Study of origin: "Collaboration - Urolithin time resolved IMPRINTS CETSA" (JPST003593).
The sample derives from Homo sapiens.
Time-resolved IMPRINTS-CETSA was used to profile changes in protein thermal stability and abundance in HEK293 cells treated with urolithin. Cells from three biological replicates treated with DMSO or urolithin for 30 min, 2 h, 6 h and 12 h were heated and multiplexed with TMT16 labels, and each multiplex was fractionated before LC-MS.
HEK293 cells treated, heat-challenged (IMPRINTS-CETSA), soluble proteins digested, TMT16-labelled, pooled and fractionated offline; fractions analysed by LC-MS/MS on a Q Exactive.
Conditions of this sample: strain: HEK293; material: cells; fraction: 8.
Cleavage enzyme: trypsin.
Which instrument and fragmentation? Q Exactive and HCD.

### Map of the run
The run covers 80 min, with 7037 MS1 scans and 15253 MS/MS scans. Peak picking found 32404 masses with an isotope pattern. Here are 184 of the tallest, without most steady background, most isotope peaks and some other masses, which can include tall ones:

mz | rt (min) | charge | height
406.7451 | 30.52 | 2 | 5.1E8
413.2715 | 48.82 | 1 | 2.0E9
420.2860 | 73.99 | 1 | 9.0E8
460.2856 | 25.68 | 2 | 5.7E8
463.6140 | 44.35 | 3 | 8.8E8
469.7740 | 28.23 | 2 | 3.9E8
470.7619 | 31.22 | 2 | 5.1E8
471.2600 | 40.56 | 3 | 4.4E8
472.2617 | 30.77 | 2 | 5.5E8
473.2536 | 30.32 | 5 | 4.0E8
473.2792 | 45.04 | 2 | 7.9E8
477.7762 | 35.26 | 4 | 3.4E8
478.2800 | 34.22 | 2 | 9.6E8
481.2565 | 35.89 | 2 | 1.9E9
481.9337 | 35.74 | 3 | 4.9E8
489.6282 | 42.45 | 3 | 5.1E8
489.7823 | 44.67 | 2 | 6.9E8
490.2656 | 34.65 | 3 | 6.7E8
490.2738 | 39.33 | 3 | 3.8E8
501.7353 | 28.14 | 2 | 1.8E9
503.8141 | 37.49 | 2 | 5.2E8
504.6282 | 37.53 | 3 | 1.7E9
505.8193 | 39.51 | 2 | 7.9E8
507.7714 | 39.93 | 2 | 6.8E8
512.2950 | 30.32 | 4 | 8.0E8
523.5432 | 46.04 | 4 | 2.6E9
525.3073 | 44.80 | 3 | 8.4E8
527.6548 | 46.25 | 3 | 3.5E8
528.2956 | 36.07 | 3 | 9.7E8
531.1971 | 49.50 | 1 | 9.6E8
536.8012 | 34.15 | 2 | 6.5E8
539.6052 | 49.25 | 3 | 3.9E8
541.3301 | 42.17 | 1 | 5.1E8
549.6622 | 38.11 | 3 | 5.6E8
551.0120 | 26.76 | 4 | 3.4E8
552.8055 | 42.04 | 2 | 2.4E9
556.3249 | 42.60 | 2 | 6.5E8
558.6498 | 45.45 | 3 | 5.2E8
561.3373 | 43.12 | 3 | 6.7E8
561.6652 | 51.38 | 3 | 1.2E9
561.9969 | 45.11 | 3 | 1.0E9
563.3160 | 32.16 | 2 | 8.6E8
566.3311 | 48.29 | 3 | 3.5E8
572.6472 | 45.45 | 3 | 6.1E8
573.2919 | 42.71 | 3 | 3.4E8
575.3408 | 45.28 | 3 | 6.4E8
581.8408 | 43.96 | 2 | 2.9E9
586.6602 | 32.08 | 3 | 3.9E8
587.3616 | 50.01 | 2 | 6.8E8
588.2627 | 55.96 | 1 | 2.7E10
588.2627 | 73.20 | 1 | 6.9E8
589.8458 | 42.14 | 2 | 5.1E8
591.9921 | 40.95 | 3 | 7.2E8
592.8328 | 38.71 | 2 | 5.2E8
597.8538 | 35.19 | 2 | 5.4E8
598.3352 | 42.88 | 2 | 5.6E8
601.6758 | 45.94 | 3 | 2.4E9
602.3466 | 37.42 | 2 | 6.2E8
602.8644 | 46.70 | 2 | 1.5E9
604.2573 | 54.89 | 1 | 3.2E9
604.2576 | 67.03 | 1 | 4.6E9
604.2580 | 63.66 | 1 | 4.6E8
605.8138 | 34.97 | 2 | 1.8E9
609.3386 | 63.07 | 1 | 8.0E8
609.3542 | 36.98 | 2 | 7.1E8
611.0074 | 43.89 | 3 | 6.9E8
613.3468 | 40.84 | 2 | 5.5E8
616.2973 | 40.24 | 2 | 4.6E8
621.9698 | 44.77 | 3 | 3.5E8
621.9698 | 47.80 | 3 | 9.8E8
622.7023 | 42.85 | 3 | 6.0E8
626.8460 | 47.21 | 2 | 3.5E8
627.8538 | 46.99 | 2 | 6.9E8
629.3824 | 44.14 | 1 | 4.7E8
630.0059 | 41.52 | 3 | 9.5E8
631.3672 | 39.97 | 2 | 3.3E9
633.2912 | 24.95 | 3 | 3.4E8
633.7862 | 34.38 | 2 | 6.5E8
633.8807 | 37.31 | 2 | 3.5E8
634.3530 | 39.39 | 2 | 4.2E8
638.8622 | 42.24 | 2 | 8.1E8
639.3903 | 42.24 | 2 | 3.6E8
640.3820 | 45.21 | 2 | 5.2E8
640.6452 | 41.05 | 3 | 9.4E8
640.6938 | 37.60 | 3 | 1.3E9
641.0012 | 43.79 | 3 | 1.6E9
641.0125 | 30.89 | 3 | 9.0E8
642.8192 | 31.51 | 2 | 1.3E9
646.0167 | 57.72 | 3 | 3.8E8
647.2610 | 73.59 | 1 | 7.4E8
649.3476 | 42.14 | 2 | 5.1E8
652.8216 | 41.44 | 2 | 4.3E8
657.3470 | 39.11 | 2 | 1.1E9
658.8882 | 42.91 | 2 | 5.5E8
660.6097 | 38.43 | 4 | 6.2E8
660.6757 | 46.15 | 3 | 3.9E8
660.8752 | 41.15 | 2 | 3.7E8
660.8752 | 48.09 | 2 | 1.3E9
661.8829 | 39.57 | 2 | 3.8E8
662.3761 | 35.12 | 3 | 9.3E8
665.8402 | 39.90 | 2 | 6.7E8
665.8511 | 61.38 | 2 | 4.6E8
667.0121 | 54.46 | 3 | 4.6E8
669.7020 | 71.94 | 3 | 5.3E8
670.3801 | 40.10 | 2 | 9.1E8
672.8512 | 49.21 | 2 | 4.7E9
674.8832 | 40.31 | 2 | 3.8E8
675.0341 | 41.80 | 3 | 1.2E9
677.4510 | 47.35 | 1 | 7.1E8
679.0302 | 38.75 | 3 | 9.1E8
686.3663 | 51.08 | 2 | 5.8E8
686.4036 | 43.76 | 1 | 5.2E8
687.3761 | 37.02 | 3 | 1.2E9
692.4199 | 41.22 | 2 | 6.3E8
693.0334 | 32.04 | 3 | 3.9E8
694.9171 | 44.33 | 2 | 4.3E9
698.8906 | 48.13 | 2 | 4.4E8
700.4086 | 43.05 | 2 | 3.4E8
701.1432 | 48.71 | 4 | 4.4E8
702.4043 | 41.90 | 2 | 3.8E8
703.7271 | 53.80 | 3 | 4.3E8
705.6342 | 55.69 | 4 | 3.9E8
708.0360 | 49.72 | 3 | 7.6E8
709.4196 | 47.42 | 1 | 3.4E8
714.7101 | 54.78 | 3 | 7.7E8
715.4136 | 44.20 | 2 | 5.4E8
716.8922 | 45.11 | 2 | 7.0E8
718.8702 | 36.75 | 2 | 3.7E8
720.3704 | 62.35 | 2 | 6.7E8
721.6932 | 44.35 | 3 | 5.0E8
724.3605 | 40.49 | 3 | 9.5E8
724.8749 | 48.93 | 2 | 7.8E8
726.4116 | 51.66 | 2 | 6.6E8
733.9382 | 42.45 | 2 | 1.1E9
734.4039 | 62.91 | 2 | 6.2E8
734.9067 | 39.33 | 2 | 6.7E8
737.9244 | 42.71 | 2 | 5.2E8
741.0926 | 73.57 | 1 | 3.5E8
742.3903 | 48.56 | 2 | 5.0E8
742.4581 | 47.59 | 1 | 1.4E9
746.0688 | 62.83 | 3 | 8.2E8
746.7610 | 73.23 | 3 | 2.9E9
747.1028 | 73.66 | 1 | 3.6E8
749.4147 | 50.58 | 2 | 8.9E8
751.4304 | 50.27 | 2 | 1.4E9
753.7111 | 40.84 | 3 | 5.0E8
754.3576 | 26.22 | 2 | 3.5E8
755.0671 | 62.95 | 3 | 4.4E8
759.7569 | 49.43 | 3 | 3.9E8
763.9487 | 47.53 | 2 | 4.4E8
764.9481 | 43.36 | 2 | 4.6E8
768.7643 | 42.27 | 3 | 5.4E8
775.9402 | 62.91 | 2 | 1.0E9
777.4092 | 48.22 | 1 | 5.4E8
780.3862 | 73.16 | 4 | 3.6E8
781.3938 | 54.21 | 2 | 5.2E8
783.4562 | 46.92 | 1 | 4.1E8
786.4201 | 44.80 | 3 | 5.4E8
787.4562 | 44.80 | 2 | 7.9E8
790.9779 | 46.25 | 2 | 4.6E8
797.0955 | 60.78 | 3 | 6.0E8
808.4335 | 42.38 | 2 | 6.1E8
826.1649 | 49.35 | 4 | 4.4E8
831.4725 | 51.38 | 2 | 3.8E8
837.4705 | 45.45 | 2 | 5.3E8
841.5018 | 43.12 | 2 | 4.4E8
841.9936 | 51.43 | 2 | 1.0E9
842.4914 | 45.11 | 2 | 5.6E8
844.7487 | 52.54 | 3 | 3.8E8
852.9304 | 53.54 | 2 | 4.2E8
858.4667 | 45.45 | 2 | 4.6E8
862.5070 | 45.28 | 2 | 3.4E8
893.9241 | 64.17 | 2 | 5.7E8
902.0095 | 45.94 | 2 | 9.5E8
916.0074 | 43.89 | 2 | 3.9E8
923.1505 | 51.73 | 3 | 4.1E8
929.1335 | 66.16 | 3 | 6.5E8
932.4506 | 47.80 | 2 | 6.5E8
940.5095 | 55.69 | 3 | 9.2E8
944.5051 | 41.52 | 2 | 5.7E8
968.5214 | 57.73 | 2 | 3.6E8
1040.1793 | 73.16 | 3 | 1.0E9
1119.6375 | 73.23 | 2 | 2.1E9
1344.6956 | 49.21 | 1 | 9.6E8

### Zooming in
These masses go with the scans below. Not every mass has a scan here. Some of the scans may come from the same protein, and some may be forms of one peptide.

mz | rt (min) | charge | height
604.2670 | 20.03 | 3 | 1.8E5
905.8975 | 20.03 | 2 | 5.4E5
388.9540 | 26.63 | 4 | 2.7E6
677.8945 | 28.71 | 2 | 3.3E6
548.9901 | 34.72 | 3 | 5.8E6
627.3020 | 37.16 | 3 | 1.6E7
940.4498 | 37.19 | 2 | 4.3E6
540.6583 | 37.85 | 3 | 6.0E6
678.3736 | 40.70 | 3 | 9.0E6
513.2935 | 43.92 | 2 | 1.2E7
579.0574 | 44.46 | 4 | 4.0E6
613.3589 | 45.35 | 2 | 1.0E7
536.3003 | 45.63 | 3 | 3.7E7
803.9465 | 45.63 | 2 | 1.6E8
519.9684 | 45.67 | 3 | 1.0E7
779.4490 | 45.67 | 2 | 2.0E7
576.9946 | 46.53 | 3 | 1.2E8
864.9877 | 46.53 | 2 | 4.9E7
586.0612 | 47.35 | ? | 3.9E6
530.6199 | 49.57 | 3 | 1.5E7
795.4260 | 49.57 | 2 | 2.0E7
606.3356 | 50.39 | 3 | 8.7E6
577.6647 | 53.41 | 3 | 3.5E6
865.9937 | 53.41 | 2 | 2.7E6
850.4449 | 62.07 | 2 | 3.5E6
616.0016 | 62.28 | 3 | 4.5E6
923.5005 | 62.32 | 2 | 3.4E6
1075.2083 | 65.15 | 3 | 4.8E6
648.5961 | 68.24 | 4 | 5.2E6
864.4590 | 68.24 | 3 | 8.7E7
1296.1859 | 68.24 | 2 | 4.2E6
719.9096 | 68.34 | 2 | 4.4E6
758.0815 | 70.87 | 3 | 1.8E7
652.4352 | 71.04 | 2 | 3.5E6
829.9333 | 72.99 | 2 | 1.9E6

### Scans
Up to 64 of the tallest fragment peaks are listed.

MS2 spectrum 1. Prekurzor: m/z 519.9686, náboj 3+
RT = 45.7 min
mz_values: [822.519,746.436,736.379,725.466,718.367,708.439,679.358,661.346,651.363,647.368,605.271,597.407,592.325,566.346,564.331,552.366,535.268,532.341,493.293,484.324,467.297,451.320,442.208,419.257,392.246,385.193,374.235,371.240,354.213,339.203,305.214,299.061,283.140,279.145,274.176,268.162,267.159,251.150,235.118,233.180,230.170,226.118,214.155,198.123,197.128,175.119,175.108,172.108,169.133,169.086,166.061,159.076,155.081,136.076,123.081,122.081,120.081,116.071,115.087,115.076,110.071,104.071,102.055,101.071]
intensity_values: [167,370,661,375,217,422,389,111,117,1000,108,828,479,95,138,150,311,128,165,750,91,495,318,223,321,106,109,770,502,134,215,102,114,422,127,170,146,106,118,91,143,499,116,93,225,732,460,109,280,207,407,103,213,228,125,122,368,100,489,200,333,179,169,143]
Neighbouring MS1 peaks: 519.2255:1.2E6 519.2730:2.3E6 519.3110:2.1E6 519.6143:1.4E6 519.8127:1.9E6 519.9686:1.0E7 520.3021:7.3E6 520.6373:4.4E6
Peptide matches:
  (+304.21)-SEASGPQLLPVR	99%
From: NAD kinase 2, mitochondrial (NADK2, Q4G0N4)
Fragment matches: 597.407: y5+ | 371.240: y3+ | 484.324: y4+ | 175.119: y1+ | 736.379: b5+ | 354.213: y3-NH3+ | 226.118: internal-PQ | 592.325: b3+ | 708.439: y6-NH3+ | 679.358: b4+ | 725.466: y6+ | 392.246: b1+ | 169.133: internal-PV-CO | 197.128: internal-PV | 718.367: b5-H2O+ | 305.214: cleaved tag | 155.081: internal-GP | 102.055: imm(E) | 822.519: y7+ | 493.293: a2+ | 101.071: imm(Q) | 564.331: a3+ | 339.203: internal-PQL | 651.363: a4+ | 283.140: internal-GPQ | 661.346: b4-H2O+ | 159.076: internal-AS | 198.123: internal-PQ-CO | 467.297: y4-NH3+

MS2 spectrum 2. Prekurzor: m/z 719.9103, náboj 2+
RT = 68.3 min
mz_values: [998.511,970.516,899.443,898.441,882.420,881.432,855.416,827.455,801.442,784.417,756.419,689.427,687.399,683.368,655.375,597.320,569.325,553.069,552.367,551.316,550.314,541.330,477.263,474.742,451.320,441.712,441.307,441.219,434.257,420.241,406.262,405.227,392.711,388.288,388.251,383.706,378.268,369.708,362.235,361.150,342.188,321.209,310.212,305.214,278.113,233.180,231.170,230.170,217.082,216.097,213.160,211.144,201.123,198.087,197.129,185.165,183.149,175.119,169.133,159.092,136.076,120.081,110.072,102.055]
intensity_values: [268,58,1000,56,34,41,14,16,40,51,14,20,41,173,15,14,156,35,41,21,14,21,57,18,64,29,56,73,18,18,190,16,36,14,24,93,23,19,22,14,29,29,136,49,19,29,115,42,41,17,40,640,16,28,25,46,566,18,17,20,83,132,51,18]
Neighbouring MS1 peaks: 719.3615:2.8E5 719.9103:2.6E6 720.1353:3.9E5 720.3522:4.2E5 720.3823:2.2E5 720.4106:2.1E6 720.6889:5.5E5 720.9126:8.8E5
Peptide matches:
  (+304.21)-TYNTDVPLVL	99%
From: UTP--glucose-1-phosphate uridylyltransferase (UGP2, Q16851)
Fragment matches: 899.443: b5+ | 211.144: internal-PL | 183.149: internal-PL-CO | 998.511: b6+ | 406.262: b1+ | 683.368: b3+ | 569.325: b2+ | 310.212: internal-VPL | 231.170: y2+ | 136.076: imm(Y) | 970.516: a6+ | 441.307: y4+ | 784.417: b4+ | 305.214: cleaved tag | 217.082: internal-TD | 881.432: b5-H2O+ | 213.160: y2-H2O+ | 882.420: b5-NH3+ | 198.087: internal-NT-H2O | 197.129: internal-VP | 378.268: a1+ | 551.316: b2-H2O+ | 541.330: a2+ | 278.113: internal-YN | 169.133: internal-VP-CO | 216.097: internal-NT | 655.375: a3+ | 756.419: a4+

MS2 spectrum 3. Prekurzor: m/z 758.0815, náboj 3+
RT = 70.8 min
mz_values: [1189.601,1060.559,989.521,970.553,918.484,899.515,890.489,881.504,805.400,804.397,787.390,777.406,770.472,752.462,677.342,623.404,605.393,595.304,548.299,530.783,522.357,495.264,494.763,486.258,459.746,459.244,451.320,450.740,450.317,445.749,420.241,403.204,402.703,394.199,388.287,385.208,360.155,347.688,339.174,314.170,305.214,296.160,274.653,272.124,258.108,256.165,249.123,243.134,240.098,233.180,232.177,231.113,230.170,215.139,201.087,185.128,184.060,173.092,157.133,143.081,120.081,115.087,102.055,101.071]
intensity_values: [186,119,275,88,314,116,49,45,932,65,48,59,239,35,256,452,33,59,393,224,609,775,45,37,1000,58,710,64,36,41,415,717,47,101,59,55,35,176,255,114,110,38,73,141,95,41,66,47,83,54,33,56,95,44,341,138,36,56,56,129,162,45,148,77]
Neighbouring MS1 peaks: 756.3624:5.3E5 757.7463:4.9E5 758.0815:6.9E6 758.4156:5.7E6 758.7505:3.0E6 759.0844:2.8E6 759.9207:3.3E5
Peptide matches:
  (+304.21)-N(+0.98)QEQLAAELAEFTAK(+304.21)	99%
From: Radixin (RDX, P35241)
Fragment matches: 805.400: b4+ | 451.320: y1+ | 522.357: y2+ | 623.404: y3+ | 420.241: b1+ | 548.299: b2+ | 201.087: internal-AE | 918.484: b5+ | 989.521: b6+ | 677.342: b3+ | 770.472: y4+ | 1189.601: b8+ | 120.081: imm(F) | 102.055: imm(E) | 272.124: internal-AAE | 185.128: internal-LA | 143.081: internal-AA | 1060.559: b7+ | 899.515: y5+ | 314.170: internal-AEL | 305.214: cleaved tag | 258.108: internal-QE | 970.553: y6+ | 240.098: internal-QE-H2O | 101.071: imm(Q) | 249.123: internal-FT | 777.406: a4+ | 157.133: internal-LA-CO | 173.092: internal-TA | 231.113: internal-FT-H2O | 385.208: internal-LAAE | 890.489: a5+ | 787.390: b4-H2O+ | 243.134: internal-EL | 115.087: internal-AA-CO | 881.504: y5-H2O+ | 215.139: internal-EL-CO | 256.165: internal-LAA | 296.160: internal-AEL-H2O | 752.462: y4-H2O+ | 605.393: y3-H2O+

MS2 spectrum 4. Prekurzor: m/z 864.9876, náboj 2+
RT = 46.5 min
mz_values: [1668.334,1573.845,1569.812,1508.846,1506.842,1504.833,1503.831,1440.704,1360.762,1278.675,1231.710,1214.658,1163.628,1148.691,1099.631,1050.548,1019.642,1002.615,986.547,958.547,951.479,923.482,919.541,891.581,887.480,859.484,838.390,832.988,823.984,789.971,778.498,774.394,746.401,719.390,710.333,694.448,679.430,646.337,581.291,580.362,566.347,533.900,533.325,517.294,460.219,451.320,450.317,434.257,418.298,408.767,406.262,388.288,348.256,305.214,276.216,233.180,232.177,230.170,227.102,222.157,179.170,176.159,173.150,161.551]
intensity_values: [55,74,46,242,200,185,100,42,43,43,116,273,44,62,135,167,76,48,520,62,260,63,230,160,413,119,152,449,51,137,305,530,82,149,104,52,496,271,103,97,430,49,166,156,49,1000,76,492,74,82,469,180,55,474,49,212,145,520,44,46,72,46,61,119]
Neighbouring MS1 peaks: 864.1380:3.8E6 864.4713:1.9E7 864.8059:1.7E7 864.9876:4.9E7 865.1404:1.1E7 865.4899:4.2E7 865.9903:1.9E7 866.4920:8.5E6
Peptide matches:
  (+304.21)-EM(+15.99)EQLVLDK(+304.21)	99%
From: Synapse-associated protein 1 (SYAP1, Q96A49)
Fragment matches: 451.320: y1+ | 774.394: b4-CH4SO+ | 986.547: b6-CH4SO+ | 679.430: y3+ | 434.257: b1+ | 305.214: cleaved tag | 406.262: a1+ | 832.988: p-CH4SO++ | 566.347: y2+ | 887.480: b5-CH4SO+ | 778.498: y4+ | 1214.658: b8-CH4SO+ | 646.337: b3-CH4SO+ | 951.479: b5+ | 1050.548: b6+ | 891.581: y5+ | 517.294: b2-CH4SO+ | 838.390: b4+ | 1099.631: b7-CH4SO+ | 710.333: b3+ | 581.291: b2+ | 1019.642: y6+ | 923.482: a5+ | 1148.691: y7+ | 1002.615: y6-NH3+ | 1163.628: b7+

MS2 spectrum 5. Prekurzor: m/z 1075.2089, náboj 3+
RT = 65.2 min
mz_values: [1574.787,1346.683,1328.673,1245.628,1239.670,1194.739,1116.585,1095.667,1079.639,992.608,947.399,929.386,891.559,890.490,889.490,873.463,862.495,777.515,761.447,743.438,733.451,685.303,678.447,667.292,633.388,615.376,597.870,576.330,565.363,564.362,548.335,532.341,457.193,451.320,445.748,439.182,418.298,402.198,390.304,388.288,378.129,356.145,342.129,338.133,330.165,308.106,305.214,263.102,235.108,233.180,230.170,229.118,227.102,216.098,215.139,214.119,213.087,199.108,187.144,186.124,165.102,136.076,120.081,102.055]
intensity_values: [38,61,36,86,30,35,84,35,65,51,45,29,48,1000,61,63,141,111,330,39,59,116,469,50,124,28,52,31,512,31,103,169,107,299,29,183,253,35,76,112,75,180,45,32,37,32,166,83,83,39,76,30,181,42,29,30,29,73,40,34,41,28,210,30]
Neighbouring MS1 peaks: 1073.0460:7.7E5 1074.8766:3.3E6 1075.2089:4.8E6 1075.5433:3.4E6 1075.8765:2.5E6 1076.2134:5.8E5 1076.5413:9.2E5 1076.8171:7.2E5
Peptide matches:
  (+304.21)-INTQEPEETLDFDFC(+57.02)STNVINK(+304.21) via the M+1 peak	99%
From: Cell cycle checkpoint protein RAD1 (RAD1, O60671)
Fragment matches: 890.490: b5+ | 565.363: y2+ | 678.447: y3+ | 761.447: b4+ | 451.320: y1+ | 418.298: b1+ | 120.081: imm(F) | 227.102: internal-EP | 356.145: internal-EPE | 532.341: b2+ | 305.214: cleaved tag | 862.495: a5+ | 633.388: b3+ | 685.303: internal-PEETLD | 777.515: y4+ | 457.193: internal-PEET | 548.335: y2-NH3+ | 1245.628: b8+ | 1116.585: b7+ | 235.108: internal-DF-CO | 263.102: internal-DF | 390.304: a1+ | 378.129: internal-DFD | 199.108: internal-EP-CO | 1079.639: y7+ | 873.463: b5-NH3+ | 1346.683: b9+ | 733.451: a4+ | 992.608: y6+ | 891.559: y5+ | 216.098: internal-NT | 187.144: internal-TL-CO | 743.438: b4-H2O+ | 1574.787: b11+ | 330.165: internal-TLD | 1328.673: b9-H2O+ | 402.198: internal-STNV | 186.124: internal-NV-CO | 338.133: internal-EPE-H2O | 308.106: internal-FC(+57.02) | 1239.670: y8+ | 214.119: internal-NV | 229.118: internal-LD | 102.055: imm(E) | 215.139: internal-TL | 615.376: b3-H2O+

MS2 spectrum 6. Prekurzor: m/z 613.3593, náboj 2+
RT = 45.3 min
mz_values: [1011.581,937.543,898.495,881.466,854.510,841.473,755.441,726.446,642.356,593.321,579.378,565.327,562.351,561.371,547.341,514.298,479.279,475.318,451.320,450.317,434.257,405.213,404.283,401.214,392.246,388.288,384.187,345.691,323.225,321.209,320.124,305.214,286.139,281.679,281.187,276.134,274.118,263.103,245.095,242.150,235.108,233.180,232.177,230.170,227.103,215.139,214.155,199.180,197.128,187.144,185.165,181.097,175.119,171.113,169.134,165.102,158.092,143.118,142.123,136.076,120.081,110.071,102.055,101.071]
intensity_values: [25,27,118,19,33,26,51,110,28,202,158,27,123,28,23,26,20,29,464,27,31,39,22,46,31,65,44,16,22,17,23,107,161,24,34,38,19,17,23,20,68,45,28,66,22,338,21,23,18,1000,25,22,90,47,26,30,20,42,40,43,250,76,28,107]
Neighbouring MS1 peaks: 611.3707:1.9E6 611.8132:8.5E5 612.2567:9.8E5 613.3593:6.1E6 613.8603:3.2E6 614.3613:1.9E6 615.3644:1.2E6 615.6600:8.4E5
Peptide matches:
  TIIGDFQK(+304.21)	99%
From: Synapse-associated protein 1 (SYAP1, Q96A49)
Fragment matches: 187.144: a2+ | 451.320: y1+ | 215.139: b2+ | 120.081: imm(F) | 286.139: internal-IGD | 579.378: y2+ | 562.351: y2-NH3+ | 898.495: y5+ | 726.446: y3+ | 305.214: cleaved tag | 101.071: imm(Q) | 235.108: internal-DF-CO | 171.113: internal-IG | 143.118: internal-IG-CO | 276.134: internal-FQ | 561.371: y2-H2O+ | 841.473: y4+ | 1011.581: y6+ | 320.124: internal-GDF | 881.466: y5-NH3+ | 197.128: b2-H2O+ | 263.103: internal-DF

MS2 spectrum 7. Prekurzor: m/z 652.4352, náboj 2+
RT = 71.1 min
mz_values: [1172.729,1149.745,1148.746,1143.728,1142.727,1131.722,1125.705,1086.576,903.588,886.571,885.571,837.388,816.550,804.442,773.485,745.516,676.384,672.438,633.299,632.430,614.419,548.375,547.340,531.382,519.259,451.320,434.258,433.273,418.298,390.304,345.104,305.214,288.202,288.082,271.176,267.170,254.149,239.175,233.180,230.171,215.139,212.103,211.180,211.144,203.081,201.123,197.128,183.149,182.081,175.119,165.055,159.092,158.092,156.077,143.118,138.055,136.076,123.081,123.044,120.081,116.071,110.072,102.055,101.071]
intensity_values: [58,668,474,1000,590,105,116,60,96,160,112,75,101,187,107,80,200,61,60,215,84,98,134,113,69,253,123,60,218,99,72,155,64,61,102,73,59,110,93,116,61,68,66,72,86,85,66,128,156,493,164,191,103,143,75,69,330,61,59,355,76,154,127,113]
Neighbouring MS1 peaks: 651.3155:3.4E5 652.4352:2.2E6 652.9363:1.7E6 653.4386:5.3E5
Peptide matches:
  (+304.21)-LLTLASILR	99%
From: Heme-binding protein 2 (HEBP2, Q9Y5Z4)
Fragment matches: 175.119: y1+ | 418.298: b1+ | 632.430: b3+ | 886.571: y8+ | 305.214: cleaved tag | 531.382: b2+ | 885.571: b6-H2O+ | 773.485: y7+ | 158.092: y1-NH3+ | 271.176: y2-NH3+ | 816.550: b5+ | 390.304: a1+ | 903.588: b6+ | 614.419: b3-H2O+ | 745.516: b4+ | 288.202: y2+ | 672.438: y6+

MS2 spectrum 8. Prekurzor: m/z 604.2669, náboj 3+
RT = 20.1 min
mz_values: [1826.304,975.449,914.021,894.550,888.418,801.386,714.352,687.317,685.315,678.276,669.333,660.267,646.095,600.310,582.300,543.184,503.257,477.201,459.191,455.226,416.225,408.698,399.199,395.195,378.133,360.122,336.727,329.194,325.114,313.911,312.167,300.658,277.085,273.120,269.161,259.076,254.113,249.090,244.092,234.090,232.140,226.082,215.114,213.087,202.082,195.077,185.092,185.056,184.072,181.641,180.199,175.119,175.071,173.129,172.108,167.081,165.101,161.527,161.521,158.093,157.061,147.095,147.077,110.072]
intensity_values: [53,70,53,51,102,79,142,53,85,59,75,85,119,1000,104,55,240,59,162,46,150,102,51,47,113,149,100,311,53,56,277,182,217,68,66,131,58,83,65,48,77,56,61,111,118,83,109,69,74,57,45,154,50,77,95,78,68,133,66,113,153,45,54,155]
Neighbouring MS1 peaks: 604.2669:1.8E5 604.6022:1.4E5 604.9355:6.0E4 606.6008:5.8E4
Peptide matches:
  M(+15.99)ETVSNASSSSNPSSPGR	99%
From: Sister chromatid cohesion protein PDS5 homolog B (PDS5B, Q9NTI5)
Fragment matches: 600.310: y6+ | 329.194: y3+ | 312.167: y3-NH3+ | 503.257: y5+ | 277.085: b2+ | 300.658: y6++ | 459.191: b4-H2O+ | 175.119: y1+ | 157.061: internal-SS-H2O | 416.225: y4+ | 360.122: b3-H2O+ | 714.352: y7+ | 259.076: b2-H2O+ | 202.082: internal-SN | 378.133: b3+ | 158.093: y1-NH3+ | 213.087: b2-CH4SO+ | 185.092: internal-PS | 582.300: y6-H2O+ | 888.418: y9+ | 660.267: b6-H2O+ | 685.315: b7-CH4SO+ | 249.090: a2+ | 801.386: y8+ | 167.081: internal-PS-H2O | 232.140: y2+ | 184.072: internal-SN-H2O | 975.449: y10+ | 273.120: internal-SNA | 165.101: y3++ | 215.114: y2-NH3+ | 678.276: b6+ | 477.201: b4+ | 147.077: internal-SS-CO | 399.199: y4-NH3+ | 175.071: internal-SS

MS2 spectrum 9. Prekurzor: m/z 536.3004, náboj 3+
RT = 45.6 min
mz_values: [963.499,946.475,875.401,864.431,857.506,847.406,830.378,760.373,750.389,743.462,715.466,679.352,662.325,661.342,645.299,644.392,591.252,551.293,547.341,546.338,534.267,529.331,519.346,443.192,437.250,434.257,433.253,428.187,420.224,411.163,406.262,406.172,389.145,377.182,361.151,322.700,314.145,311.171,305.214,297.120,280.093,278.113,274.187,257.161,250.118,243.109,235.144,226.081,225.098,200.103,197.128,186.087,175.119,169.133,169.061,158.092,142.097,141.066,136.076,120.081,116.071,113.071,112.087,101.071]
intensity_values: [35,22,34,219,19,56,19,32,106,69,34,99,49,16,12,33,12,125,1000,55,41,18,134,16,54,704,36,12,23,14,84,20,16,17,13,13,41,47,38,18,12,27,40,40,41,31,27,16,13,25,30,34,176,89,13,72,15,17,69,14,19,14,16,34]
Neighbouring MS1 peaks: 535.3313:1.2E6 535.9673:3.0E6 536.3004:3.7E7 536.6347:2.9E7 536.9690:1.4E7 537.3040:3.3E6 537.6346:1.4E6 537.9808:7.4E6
Peptide matches:
  (+304.21)-ELPVNAQNYVR	99%
From: Adenylosuccinate synthetase isozyme 2 (ADSS2, P30520)
Fragment matches: 547.341: b2+ | 434.257: b1+ | 864.431: y7+ | 175.119: y1+ | 519.346: a2+ | 551.293: y4+ | 750.389: y6+ | 679.352: y5+ | 169.133: internal-PV-CO | 406.262: a1+ | 158.092: y1-NH3+ | 136.076: imm(Y) | 743.462: b4+ | 847.406: y7-NH3+ | 437.250: y3+ | 662.325: y5-NH3+ | 311.171: internal-PVN | 250.118: internal-NY-CO | 314.145: internal-NAQ | 534.267: y4-NH3+ | 274.187: y2+ | 257.161: y2-NH3+ | 305.214: cleaved tag | 963.499: y8+ | 715.466: a4+ | 101.071: imm(Q) | 186.087: internal-NA | 644.392: b3+ | 243.109: internal-QN | 197.128: internal-PV | 278.113: internal-NY | 200.103: internal-AQ | 420.224: y3-NH3+ | 946.475: y8-NH3+ | 406.172: internal-QNY | 857.506: b5+ | 529.331: b2-H2O+ | 377.182: internal-NYV | 112.087: imm(R-NH3) | 428.187: internal-NAQN

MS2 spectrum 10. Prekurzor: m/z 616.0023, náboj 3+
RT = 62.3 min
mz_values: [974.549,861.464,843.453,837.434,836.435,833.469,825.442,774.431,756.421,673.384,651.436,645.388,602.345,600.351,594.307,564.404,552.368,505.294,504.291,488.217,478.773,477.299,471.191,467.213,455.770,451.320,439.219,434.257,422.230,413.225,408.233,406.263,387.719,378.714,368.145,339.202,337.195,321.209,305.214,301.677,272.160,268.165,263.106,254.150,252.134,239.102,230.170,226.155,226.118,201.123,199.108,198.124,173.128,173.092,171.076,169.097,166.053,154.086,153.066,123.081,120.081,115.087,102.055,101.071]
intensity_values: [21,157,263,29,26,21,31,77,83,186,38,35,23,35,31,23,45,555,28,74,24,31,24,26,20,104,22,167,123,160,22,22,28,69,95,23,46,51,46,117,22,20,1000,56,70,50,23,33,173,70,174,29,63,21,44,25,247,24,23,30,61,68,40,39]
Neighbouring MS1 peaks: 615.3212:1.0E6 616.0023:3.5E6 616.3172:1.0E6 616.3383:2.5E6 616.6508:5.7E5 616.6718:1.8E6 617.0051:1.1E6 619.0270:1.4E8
Peptide matches:
  (+304.21)-EAPATSIATVLPQPM(+15.99)	99%
From: Protein NEDD1 (NEDD1, Q8NHV4)
Fragment matches: 263.106: y2+ | 505.294: b2+ | 843.453: b6-H2O+ | 166.053: y1+ | 673.384: b4+ | 199.108: y2-CH4SO+ | 226.118: internal-PQ | 434.257: b1+ | 861.464: b6+ | 756.421: b5-H2O+ | 774.431: b5+ | 488.217: y4+ | 201.123: internal-SI | 173.128: internal-SI-CO | 254.150: internal-SIA-H2O | 305.214: cleaved tag | 102.055: imm(E) | 101.071: imm(Q) | 645.388: a4+ | 477.299: a2+ | 198.124: internal-PQ-CO | 169.097: internal-AP | 471.191: y4-NH3+ | 602.345: b3+ | 339.202: internal-LPQ | 272.160: internal-SIA | 406.263: a1+ | 974.549: b7+ | 833.469: a6+ | 173.092: internal-AT

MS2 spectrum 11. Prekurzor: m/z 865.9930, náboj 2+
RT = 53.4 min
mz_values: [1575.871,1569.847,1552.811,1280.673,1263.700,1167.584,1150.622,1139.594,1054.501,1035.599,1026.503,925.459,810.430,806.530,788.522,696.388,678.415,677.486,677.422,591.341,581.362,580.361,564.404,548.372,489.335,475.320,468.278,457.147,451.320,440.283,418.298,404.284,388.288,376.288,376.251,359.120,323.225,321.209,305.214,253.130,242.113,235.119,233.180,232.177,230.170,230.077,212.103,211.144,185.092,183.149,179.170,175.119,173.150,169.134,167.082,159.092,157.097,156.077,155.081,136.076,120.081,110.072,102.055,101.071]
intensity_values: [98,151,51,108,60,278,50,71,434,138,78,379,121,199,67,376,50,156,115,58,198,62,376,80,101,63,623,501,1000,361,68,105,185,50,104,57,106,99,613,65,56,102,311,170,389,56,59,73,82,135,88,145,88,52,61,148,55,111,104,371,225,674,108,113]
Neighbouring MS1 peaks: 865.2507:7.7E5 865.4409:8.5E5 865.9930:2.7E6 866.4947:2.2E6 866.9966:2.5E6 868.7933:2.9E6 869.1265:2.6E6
Peptide matches:
  (+304.21)-YLDNDELLK(+304.21)	99%
From: E3 ubiquitin-protein ligase ZNF598 (ZNF598, Q86UK7)
Fragment matches: 451.320: y1+ | 468.278: b1+ | 305.214: cleaved tag | 1054.501: b6+ | 925.459: b5+ | 564.404: y2+ | 696.388: b3+ | 136.076: imm(Y) | 440.283: a1+ | 1167.584: b7+ | 806.530: y4+ | 581.362: b2+ | 677.486: y3+ | 1035.599: y6+ | 810.430: b4+ | 1280.673: b8+ | 102.055: imm(E) | 1026.503: a6+ | 1139.594: a7+ | 788.522: y4-H2O+ | 1263.700: y8+ | 359.120: internal-NDE | 230.077: internal-DN | 1150.622: y7+

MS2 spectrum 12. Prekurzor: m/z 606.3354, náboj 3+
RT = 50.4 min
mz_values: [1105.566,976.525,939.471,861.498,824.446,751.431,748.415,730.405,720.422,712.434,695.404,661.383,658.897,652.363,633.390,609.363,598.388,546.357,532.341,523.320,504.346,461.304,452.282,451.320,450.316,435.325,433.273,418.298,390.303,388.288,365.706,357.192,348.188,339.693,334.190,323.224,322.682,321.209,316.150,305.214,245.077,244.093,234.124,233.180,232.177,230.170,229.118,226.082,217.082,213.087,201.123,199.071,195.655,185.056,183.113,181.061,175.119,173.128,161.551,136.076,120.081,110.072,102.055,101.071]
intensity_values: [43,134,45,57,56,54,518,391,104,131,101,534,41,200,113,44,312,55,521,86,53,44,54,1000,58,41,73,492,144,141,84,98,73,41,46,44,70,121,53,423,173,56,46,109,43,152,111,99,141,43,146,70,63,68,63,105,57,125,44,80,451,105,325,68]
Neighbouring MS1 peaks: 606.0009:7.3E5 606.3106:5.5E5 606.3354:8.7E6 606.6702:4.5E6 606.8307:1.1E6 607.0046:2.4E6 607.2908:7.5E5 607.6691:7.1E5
Peptide matches:
  (+304.21)-LNESLDENFK(+304.21)	99%
From: BAR/IMD domain-containing adapter protein 2-like 1 (BAIAP2L1, Q9UHR4)
Fragment matches: 451.320: y1+ | 661.383: b3+ | 532.341: b2+ | 748.415: b4+ | 418.298: b1+ | 120.081: imm(F) | 305.214: cleaved tag | 730.405: b4-H2O+ | 102.055: imm(E) | 598.388: y2+ | 245.077: internal-DE | 201.123: internal-SL | 390.303: a1+ | 217.082: internal-ES | 976.525: b6+ | 712.434: y3+ | 173.128: internal-SL-CO | 633.390: a3+ | 229.118: internal-LD | 720.422: a4+ | 695.404: y3-NH3+ | 226.082: internal-NE-H2O | 199.071: internal-ES-H2O | 183.113: internal-SL-H2O | 861.498: b5+ | 244.093: internal-NE | 824.446: y4-NH3+ | 504.346: a2+ | 316.150: internal-SLD | 939.471: y5-NH3+ | 1105.566: b7+

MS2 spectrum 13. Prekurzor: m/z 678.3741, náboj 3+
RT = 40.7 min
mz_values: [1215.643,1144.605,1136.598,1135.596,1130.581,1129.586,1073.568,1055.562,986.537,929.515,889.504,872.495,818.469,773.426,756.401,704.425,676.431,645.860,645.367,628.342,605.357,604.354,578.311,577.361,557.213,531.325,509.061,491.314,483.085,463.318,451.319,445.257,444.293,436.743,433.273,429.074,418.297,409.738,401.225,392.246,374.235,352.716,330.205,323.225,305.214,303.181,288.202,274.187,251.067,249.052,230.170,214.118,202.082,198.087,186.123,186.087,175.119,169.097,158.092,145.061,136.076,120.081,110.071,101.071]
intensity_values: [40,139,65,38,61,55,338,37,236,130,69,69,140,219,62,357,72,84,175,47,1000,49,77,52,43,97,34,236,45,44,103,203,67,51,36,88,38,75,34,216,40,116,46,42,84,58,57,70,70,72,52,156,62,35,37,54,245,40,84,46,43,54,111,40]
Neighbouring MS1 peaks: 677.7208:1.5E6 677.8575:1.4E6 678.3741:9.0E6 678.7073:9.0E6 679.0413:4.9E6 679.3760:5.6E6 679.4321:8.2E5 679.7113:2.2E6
Peptide matches:
  (+304.21)-SVNVNAASGGVQNSGIVR	99%
From: Protein NEDD1 (NEDD1, Q8NHV4)
Fragment matches: 605.357: b3+ | 704.425: b4+ | 1073.568: y11+ | 175.119: y1+ | 491.314: b2+ | 986.537: y10+ | 773.426: y7+ | 392.246: b1+ | 645.367: y6+ | 214.118: internal-VN | 818.469: b5+ | 1144.605: y12+ | 929.515: y9+ | 531.325: y5+ | 158.092: y1-NH3+ | 305.214: cleaved tag | 676.431: a4+ | 274.187: y2+ | 872.495: y8+ | 889.504: b6+ | 444.293: y4+ | 202.082: internal-NS | 756.401: y7-NH3+ | 186.087: internal-NA | 577.361: a3+ | 628.342: y6-NH3+ | 145.061: internal-SG | 463.318: a2+ | 1215.643: y13+ | 101.071: imm(Q) | 186.123: internal-VN-CO | 1055.562: y11-H2O+

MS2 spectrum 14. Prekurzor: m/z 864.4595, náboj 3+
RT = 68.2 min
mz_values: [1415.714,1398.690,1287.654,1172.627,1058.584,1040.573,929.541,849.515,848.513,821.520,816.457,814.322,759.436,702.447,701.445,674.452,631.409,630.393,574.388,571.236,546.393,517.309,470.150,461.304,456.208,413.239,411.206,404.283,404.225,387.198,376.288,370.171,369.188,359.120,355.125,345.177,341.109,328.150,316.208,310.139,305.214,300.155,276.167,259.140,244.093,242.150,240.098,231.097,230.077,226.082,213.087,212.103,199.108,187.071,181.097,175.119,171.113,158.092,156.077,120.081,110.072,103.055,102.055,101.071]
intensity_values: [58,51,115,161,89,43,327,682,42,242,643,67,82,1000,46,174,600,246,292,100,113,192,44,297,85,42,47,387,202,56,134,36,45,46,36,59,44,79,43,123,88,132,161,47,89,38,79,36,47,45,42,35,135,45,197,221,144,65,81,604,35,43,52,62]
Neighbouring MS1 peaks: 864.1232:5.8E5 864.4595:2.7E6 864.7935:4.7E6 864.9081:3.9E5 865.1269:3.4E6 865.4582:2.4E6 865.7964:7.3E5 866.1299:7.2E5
Peptide matches:
  (+304.21)-VGIGAFPTEQDNEIGELLQTR	99%
From: Adenylosuccinate synthetase isozyme 2 (ADSS2, P30520)
Fragment matches: 702.447: b5+ | 849.515: b6+ | 816.457: y7+ | 120.081: imm(F) | 631.409: b4+ | 404.283: b1+ | 929.541: y8+ | 461.304: b2+ | 574.388: b3+ | 630.393: y5+ | 821.520: a6+ | 175.119: y1+ | 404.225: y3+ | 181.097: internal-PT-H2O | 517.309: y4+ | 674.452: a5+ | 276.167: y2+ | 1172.627: y10+ | 171.113: internal-GI | 199.108: internal-PT | 376.288: a1+ | 300.155: internal-EIG | 310.139: internal-PTE-H2O | 1287.654: y11+ | 546.393: a3+ | 571.236: internal-PTEQD | 244.093: internal-QD | 1058.584: y9+ | 305.214: cleaved tag | 456.208: internal-PTEQ | 759.436: y6+ | 328.150: internal-PTE | 158.092: y1-NH3+ | 101.071: imm(Q) | 1415.714: y12+ | 387.198: y3-NH3+ | 102.055: imm(E) | 1398.690: y12-NH3+ | 259.140: y2-NH3+ | 230.077: internal-DN | 359.120: internal-DNE | 187.071: internal-GE | 341.109: internal-DNE-H2O | 1040.573: y9-H2O+ | 413.239: internal-IGEL | 213.087: internal-TE-H2O | 242.150: internal-LQ | 231.097: internal-TE

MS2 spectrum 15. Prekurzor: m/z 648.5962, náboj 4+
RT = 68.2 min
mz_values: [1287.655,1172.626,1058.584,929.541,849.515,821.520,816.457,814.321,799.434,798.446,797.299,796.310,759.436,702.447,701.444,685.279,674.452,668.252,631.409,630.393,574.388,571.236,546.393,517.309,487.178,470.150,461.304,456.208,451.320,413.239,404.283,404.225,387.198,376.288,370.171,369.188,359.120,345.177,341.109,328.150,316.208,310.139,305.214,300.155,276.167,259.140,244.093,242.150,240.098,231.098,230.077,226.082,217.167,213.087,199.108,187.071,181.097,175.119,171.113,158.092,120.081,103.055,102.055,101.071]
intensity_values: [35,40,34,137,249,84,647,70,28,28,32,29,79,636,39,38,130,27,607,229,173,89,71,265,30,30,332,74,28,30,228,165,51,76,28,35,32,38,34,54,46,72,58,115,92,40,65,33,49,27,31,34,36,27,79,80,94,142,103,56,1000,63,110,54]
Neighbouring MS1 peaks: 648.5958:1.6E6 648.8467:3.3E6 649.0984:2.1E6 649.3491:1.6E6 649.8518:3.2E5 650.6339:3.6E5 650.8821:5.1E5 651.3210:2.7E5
The same neutral mass as scan 14, at another charge and at about the same time. Recurring here: scan 14's y4+, y5+, y6+, y7+, y8+, y9+, y10+ and y11+.
Peptide matches:
  (+304.21)-VGIGAFPTEQDNEIGELLQTR	99%
From: Adenylosuccinate synthetase isozyme 2 (ADSS2, P30520)
Fragment matches: 120.081: imm(F) | 816.457: y7+ | 702.447: b5+ | 631.409: b4+ | 461.304: b2+ | 517.309: y4+ | 849.515: b6+ | 630.393: y5+ | 404.283: b1+ | 574.388: b3+ | 404.225: y3+ | 175.119: y1+ | 929.541: y8+ | 674.452: a5+ | 300.155: internal-EIG | 102.055: imm(E) | 171.113: internal-GI | 181.097: internal-PT-H2O | 276.167: y2+ | 571.236: internal-PTEQD | 821.520: a6+ | 187.071: internal-GE | 759.436: y6+ | 199.108: internal-PT | 376.288: a1+ | 456.208: internal-PTEQ | 310.139: internal-PTE-H2O | 546.393: a3+ | 244.093: internal-QD | 305.214: cleaved tag | 158.092: y1-NH3+ | 101.071: imm(Q) | 328.150: internal-PTE | 387.198: y3-NH3+ | 1172.626: y10+ | 259.140: y2-NH3+ | 685.279: internal-PTEQDN | 1287.655: y11+ | 1058.584: y9+ | 341.109: internal-DNE-H2O | 242.150: internal-LQ | 359.120: internal-DNE | 230.077: internal-DN | 487.178: internal-EQDN | 413.239: internal-IGEL | 798.446: y7-H2O+ | 799.434: y7-NH3+ | 231.098: internal-TE | 213.087: internal-TE-H2O

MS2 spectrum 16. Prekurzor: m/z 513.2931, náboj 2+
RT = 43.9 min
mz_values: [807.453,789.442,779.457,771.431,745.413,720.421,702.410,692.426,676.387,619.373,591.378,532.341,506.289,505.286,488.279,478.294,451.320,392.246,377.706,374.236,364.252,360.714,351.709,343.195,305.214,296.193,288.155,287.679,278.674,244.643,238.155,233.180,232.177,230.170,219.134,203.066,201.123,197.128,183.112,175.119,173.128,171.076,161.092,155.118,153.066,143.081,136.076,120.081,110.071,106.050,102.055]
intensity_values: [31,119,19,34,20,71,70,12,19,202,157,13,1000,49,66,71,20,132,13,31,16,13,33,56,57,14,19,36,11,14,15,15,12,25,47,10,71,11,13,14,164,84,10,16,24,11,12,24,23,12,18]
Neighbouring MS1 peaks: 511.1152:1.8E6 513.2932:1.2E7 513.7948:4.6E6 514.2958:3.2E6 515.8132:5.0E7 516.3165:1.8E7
Peptide matches:
  (+304.21)-SNITSLS	98%
From: Isoform LCRMP-4 of Dihydropyrimidinase-related protein 3 (DPYSL3, Q14195-2) (or a close relative)
Fragment matches: 506.289: b2+ | 619.373: b3+ | 591.378: a3+ | 392.246: b1+ | 789.442: b5-H2O+ | 478.294: a2+ | 201.123: y2-H2O+ | 720.421: b4+ | 702.410: b4-H2O+ | 488.279: b2-H2O+ | 305.214: cleaved tag | 219.134: y2+ | 807.453: b5+ | 779.457: a5+ | 288.155: y3-H2O+ | 364.252: a1+ | 692.426: a4+ | 106.050: y1+

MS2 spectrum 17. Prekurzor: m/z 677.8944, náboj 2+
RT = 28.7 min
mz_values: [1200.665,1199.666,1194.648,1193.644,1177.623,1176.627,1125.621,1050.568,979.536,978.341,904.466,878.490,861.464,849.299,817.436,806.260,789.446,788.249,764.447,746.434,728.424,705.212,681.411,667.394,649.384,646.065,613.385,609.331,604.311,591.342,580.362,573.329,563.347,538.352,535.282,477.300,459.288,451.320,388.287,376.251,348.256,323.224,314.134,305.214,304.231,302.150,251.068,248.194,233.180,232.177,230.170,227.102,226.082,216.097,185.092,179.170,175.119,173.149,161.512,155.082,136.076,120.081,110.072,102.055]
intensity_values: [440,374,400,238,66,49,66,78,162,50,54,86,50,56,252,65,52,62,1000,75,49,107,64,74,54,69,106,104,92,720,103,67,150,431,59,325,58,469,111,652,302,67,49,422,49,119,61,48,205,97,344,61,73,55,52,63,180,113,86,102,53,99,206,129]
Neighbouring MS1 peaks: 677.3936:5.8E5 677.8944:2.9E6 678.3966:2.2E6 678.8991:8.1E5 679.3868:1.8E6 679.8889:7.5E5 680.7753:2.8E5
Peptide matches:
  (+304.21)-ATNPESK(+304.21)	99%
From: 14-3-3 protein theta (YWHAQ, P27348) (or a close relative)
Fragment matches: 764.447: y4+ | 591.342: b3+ | 376.251: b1+ | 451.320: y1+ | 538.352: y2+ | 305.214: cleaved tag | 477.300: b2+ | 348.256: a1+ | 817.436: b5+ | 979.536: y6+ | 563.347: a3+ | 102.055: imm(E) | 878.490: y5+ | 746.434: y4-H2O+ | 667.394: y3+ | 573.329: b3-H2O+ | 227.102: internal-PE | 459.288: b2-H2O+ | 216.097: internal-TN | 649.384: y3-H2O+ | 904.466: b6+ | 789.446: a5+ | 861.464: y5-NH3+ | 314.134: internal-PES

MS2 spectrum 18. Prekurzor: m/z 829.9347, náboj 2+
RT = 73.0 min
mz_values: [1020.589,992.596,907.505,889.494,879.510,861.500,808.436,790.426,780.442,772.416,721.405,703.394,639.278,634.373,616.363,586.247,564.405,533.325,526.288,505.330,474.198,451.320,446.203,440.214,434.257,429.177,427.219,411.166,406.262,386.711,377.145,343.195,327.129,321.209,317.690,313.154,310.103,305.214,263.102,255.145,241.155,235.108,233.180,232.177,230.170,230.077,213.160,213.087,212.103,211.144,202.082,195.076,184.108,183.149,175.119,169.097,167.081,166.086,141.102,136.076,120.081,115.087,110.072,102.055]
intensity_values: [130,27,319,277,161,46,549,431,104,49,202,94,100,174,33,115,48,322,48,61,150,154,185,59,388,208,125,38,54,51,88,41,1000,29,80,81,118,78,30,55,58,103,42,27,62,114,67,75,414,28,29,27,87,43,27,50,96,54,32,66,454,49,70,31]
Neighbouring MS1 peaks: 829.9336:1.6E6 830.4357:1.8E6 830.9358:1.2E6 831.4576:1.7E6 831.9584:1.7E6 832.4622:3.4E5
Peptide matches:
  (+304.21)-EVTSSVLPNDFF	99%
From: Zinc finger protein 830 (ZNF830, Q96NB3)
Fragment matches: 327.129: internal-PND | 808.436: b5+ | 120.081: imm(F) | 790.426: b5-H2O+ | 212.103: internal-PN | 434.257: b1+ | 533.325: b2+ | 907.505: b6+ | 889.494: b6-H2O+ | 721.405: b4+ | 634.373: b3+ | 879.510: a6+ | 474.198: internal-PNDF | 1020.589: b7+ | 230.077: internal-ND | 780.442: a5+ | 235.108: internal-DF-CO | 639.278: y5+ | 703.394: b4-H2O+ | 377.145: internal-NDF | 184.108: internal-PN-CO | 313.154: y2+ | 305.214: cleaved tag | 213.160: internal-VL | 505.330: a2+ | 440.214: internal-LPND | 166.086: y1+ | 406.262: a1+ | 183.149: internal-LP-CO | 616.363: b3-H2O+ | 102.055: imm(E) | 263.102: internal-DF | 202.082: internal-ND-CO | 211.144: internal-LP | 992.596: a7+

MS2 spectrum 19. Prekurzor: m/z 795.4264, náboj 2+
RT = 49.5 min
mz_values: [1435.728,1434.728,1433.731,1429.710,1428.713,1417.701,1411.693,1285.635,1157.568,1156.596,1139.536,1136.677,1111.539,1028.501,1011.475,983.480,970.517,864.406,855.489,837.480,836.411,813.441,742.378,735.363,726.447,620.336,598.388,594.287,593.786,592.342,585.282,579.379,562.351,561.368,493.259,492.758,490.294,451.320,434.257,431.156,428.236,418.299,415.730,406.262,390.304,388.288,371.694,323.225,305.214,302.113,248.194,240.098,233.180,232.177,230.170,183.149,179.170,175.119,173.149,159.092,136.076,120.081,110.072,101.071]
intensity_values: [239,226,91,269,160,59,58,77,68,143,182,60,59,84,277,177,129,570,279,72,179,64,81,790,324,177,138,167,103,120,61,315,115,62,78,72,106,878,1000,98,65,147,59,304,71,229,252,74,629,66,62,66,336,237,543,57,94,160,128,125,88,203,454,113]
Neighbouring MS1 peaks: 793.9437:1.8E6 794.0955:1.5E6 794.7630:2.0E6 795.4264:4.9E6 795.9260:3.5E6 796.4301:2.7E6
Peptide matches:
  (+304.21)-EWDEFQK(+304.21)	99%
From: Zinc finger protein 830 (ZNF830, Q96NB3)
Fragment matches: 434.257: b1+ | 451.320: y1+ | 735.363: b3+ | 305.214: cleaved tag | 864.406: b4+ | 726.447: y3+ | 579.379: y2+ | 406.262: a1+ | 855.489: y4+ | 1011.475: b5+ | 120.081: imm(F) | 1139.536: b6+ | 836.411: a4+ | 983.480: a5+ | 620.336: b2+ | 1156.596: y6+ | 970.517: y5+ | 159.092: imm(W) | 592.342: a2+ | 562.351: y2-NH3+ | 101.071: imm(Q) | 431.156: internal-WDE | 837.480: y4-H2O+ | 302.113: internal-WD | 561.368: y2-H2O+ | 1111.539: a6+

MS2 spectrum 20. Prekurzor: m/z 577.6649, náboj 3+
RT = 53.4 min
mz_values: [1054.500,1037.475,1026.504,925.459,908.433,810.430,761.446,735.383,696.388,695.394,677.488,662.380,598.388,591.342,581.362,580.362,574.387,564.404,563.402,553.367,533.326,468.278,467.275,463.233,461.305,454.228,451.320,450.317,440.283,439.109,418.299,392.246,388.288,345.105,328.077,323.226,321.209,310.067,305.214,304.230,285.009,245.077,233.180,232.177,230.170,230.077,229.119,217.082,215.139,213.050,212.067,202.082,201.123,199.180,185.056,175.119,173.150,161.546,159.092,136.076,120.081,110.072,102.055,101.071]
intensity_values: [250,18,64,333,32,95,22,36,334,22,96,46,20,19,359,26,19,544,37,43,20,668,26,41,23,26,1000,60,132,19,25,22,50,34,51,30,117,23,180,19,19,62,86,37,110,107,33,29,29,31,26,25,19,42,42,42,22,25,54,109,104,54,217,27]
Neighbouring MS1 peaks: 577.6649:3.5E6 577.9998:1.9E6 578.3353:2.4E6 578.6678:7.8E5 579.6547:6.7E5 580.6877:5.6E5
Same neutral mass as scan 11, in a different charge state and at about the same time. Recurring here: scan 11's b2+, b3+, b4+, b5+, b6+, y1+, y2+ and y3+.
Peptide matches:
  (+304.21)-YLDNDELLK(+304.21)	99%
From: E3 ubiquitin-protein ligase ZNF598 (ZNF598, Q86UK7)
Fragment matches: 451.320: y1+ | 468.278: b1+ | 564.404: y2+ | 581.362: b2+ | 696.388: b3+ | 925.459: b5+ | 1054.500: b6+ | 102.055: imm(E) | 305.214: cleaved tag | 440.283: a1+ | 136.076: imm(Y) | 230.077: internal-DN | 677.488: y3+ | 810.430: b4+ | 1026.504: a6+ | 245.077: internal-DE | 553.367: a2+ | 345.105: internal-DND | 229.119: internal-LD | 908.433: b5-NH3+ | 217.082: internal-DE-CO | 202.082: internal-DN-CO | 201.123: internal-LD-CO | 1037.475: b6-NH3+

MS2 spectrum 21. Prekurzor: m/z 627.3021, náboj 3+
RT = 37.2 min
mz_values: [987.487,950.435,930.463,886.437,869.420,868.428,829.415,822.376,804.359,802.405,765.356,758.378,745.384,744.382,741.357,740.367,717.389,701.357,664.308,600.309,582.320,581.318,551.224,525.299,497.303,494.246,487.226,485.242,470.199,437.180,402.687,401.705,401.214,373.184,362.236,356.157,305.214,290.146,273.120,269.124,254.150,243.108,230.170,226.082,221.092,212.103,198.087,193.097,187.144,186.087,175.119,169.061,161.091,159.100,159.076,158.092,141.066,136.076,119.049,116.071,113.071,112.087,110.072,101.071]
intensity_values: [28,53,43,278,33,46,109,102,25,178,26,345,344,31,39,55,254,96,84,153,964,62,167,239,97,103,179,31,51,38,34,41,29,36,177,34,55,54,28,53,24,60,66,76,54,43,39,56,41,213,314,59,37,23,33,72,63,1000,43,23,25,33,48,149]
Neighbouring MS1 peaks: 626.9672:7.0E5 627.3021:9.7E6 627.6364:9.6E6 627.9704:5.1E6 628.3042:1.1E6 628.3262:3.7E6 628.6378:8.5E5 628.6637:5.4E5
Peptide matches:
  (+304.21)-GYGYGQGAGTLNM(+15.99)DR	99%
From: Cysteine and glycine-rich protein 2 (CSRP2, Q16527)
Fragment matches: 136.076: imm(Y) | 582.320: b3+ | 758.378: y7-CH4SO+ | 745.384: b4+ | 175.119: y1+ | 886.437: y9-CH4SO+ | 717.389: a4+ | 525.299: b2+ | 186.087: internal-GQ | 487.226: y4-CH4SO+ | 802.405: b5+ | 362.236: b1+ | 551.224: y4+ | 600.309: y5-CH4SO+ | 101.071: imm(Q) | 829.415: y8-CH4SO+ | 822.376: y7+ | 497.303: a2+ | 701.357: y6-CH4SO+ | 664.308: y5+ | 158.092: y1-NH3+ | 141.066: internal-GT-H2O | 243.108: internal-GQG | 193.097: internal-YG-CO | 305.214: cleaved tag | 221.092: internal-YG | 290.146: y2+ | 950.435: y9+ | 930.463: b6+ | 437.180: y3+ | 373.184: y3-CH4SO+ | 402.687: y7-H2O++ | 112.087: imm(R-NH3) | 159.076: internal-GT | 987.487: b7+ | 273.120: y2-NH3+ | 765.356: y6+ | 804.359: y7-H2O+

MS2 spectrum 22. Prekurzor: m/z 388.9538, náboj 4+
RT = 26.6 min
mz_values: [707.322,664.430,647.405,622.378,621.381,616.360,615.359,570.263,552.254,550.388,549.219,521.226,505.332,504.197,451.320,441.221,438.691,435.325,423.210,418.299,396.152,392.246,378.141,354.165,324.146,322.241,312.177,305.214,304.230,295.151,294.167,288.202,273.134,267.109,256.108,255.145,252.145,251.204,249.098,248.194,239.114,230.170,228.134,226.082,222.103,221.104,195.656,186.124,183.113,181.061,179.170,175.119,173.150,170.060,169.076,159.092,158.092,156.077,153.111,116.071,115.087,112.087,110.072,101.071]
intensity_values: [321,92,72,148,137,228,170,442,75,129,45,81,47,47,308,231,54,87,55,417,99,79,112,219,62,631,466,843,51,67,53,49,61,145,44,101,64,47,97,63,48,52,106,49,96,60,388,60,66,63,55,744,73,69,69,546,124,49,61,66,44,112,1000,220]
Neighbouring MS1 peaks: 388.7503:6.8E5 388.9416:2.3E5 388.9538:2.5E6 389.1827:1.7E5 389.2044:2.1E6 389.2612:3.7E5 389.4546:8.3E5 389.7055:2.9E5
Peptide matches:
  (+304.21)-IQNWHEEHR	99%
From: Radixin (RDX, P35241)
Fragment matches: 110.072: imm(H) | 305.214: cleaved tag | 175.119: y1+ | 159.092: imm(W) | 312.177: y2+ | 570.263: y4+ | 418.299: b1+ | 707.322: y5+ | 441.221: y3+ | 101.071: imm(Q) | 354.165: y5++ | 267.109: internal-HE | 158.092: y1-NH3+ | 112.087: imm(R-NH3) | 378.141: internal-HEE-H2O | 396.152: internal-HEE | 249.098: internal-HE-H2O | 552.254: y4-H2O+ | 295.151: y2-NH3+ | 324.146: internal-WH | 423.210: y3-H2O+ | 438.691: y6-NH3++ | 294.167: y2-H2O+ | 239.114: internal-HE-CO

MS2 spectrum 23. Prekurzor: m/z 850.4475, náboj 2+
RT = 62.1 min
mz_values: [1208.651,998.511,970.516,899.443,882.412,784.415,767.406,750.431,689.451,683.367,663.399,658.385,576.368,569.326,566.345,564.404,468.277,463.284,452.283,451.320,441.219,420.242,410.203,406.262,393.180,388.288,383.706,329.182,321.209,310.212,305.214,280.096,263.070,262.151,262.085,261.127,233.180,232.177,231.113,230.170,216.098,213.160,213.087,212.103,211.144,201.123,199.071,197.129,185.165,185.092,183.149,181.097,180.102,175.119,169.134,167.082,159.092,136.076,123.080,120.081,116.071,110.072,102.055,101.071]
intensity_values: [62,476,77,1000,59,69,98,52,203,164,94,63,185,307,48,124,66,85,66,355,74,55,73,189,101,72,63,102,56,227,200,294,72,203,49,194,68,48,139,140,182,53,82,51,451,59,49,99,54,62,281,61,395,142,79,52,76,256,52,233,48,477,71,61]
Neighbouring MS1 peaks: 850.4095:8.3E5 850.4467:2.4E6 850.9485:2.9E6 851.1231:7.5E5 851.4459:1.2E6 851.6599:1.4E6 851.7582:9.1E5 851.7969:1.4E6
Compared with scan 2, this peptide measures about 261.07 Da heavier. Recurring here: that scan's b1+, b2+, b3+, b4+, b5+ and b6+.
Peptide matches:
  (+304.21)-TYNTDVPLVLM(+15.99)N	99%
From: UTP--glucose-1-phosphate uridylyltransferase (UGP2, Q16851)
Fragment matches: 899.443: b5+ | 998.511: b6+ | 569.326: b2+ | 280.096: y2+ | 136.076: imm(Y) | 310.212: internal-VPL | 305.214: cleaved tag | 406.262: b1+ | 216.098: y2-CH4SO+ | 683.367: b3+ | 329.182: y3-CH4SO+ | 393.180: y3+ | 970.516: a6+ | 263.070: y2-NH3+ | 784.415: b4+ | 1208.651: b8+ | 882.412: b5-NH3+ | 262.085: y2-H2O+

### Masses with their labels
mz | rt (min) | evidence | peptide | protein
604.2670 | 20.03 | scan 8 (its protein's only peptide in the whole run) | M(+15.99)ETVSNASSSSNPSSPGR | PDS5B (rests on one peptide)
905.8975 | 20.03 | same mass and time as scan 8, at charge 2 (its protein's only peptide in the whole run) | M(+15.99)ETVSNASSSSNPSSPGR | PDS5B (rests on one peptide)
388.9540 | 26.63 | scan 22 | (+304.21)-IQNWHEEHR | RDX
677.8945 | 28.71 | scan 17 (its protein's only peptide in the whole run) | (+304.21)-ATNPESK(+304.21) | YWHAQ (or a close relative) (rests on one peptide)
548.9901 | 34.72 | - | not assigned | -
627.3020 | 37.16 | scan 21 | (+304.21)-GYGYGQGAGTLNM(+15.99)DR | CSRP2
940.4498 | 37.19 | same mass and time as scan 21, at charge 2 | (+304.21)-GYGYGQGAGTLNM(+15.99)DR | CSRP2
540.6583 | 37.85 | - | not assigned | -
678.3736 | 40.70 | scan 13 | (+304.21)-SVNVNAASGGVQNSGIVR | NEDD1
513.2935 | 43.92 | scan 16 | (+304.21)-SNITSLS | DPYSL3 (or a close relative)
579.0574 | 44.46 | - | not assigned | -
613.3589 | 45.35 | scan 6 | TIIGDFQK(+304.21) | SYAP1
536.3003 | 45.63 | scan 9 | (+304.21)-ELPVNAQNYVR | ADSS2
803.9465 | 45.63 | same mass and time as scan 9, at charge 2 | (+304.21)-ELPVNAQNYVR | ADSS2
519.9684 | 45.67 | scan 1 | (+304.21)-SEASGPQLLPVR | NADK2
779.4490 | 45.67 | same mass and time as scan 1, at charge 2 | (+304.21)-SEASGPQLLPVR | NADK2
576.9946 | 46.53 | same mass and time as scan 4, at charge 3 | (+304.21)-EM(+15.99)EQLVLDK(+304.21) | SYAP1
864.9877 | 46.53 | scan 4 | (+304.21)-EM(+15.99)EQLVLDK(+304.21) | SYAP1
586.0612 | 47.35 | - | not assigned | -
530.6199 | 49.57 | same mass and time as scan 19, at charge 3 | (+304.21)-EWDEFQK(+304.21) | ZNF830
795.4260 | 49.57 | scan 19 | (+304.21)-EWDEFQK(+304.21) | ZNF830
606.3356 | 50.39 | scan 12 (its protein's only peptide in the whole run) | (+304.21)-LNESLDENFK(+304.21) | BAIAP2L1 (rests on one peptide)
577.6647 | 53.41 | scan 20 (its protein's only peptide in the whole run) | (+304.21)-YLDNDELLK(+304.21) | ZNF598 (rests on one peptide)
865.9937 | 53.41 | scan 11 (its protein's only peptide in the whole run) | (+304.21)-YLDNDELLK(+304.21) | ZNF598 (rests on one peptide)
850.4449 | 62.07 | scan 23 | (+304.21)-TYNTDVPLVLM(+15.99)N | UGP2
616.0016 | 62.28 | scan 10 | (+304.21)-EAPATSIATVLPQPM(+15.99) | NEDD1
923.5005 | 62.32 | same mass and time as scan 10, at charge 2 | (+304.21)-EAPATSIATVLPQPM(+15.99) | NEDD1
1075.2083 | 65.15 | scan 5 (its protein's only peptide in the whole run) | (+304.21)-INTQEPEETLDFDFC(+57.02)STNVINK(+304.21) via the M+1 peak | RAD1 (rests on one peptide)
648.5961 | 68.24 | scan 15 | (+304.21)-VGIGAFPTEQDNEIGELLQTR | ADSS2
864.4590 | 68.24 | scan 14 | (+304.21)-VGIGAFPTEQDNEIGELLQTR | ADSS2
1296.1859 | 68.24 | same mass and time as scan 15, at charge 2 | (+304.21)-VGIGAFPTEQDNEIGELLQTR | ADSS2
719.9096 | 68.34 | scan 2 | (+304.21)-TYNTDVPLVL | UGP2
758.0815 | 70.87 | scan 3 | (+304.21)-N(+0.98)QEQLAAELAEFTAK(+304.21) | RDX
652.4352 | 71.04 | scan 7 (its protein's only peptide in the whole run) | (+304.21)-LLTLASILR | HEBP2 (rests on one peptide)
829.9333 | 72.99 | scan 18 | (+304.21)-EVTSSVLPNDFF | ZNF830

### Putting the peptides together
- Scans 2 and 23: 2 peptides of UTP--glucose-1-phosphate uridylyltransferase (UGP2, Q16851). These scans cover residues 152-163 of its 508 residues.
- Scans 3 and 22: 2 peptides of Radixin (RDX, P35241). These scans cover residues 172-180 and 413-427 of its 583 residues.
- Scans 4 and 6: 2 peptides of Synapse-associated protein 1 (SYAP1, Q96A49). These scans cover residues 99-106 and 293-301 of its 352 residues.
- Scans 9, 14 and 15: 2 peptides of Adenylosuccinate synthetase isozyme 2 (ADSS2, P30520). These scans cover residues 304-324 and 420-430 of its 456 residues.
- Scans 10 and 13: 2 peptides of Protein NEDD1 (NEDD1, Q8NHV4). These scans cover residues 325-357 of its 660 residues.
- Scans 18 and 19: 2 peptides of Zinc finger protein 830 (ZNF830, Q96NB3). These scans cover residues 199-210 and 273-279 of its 372 residues.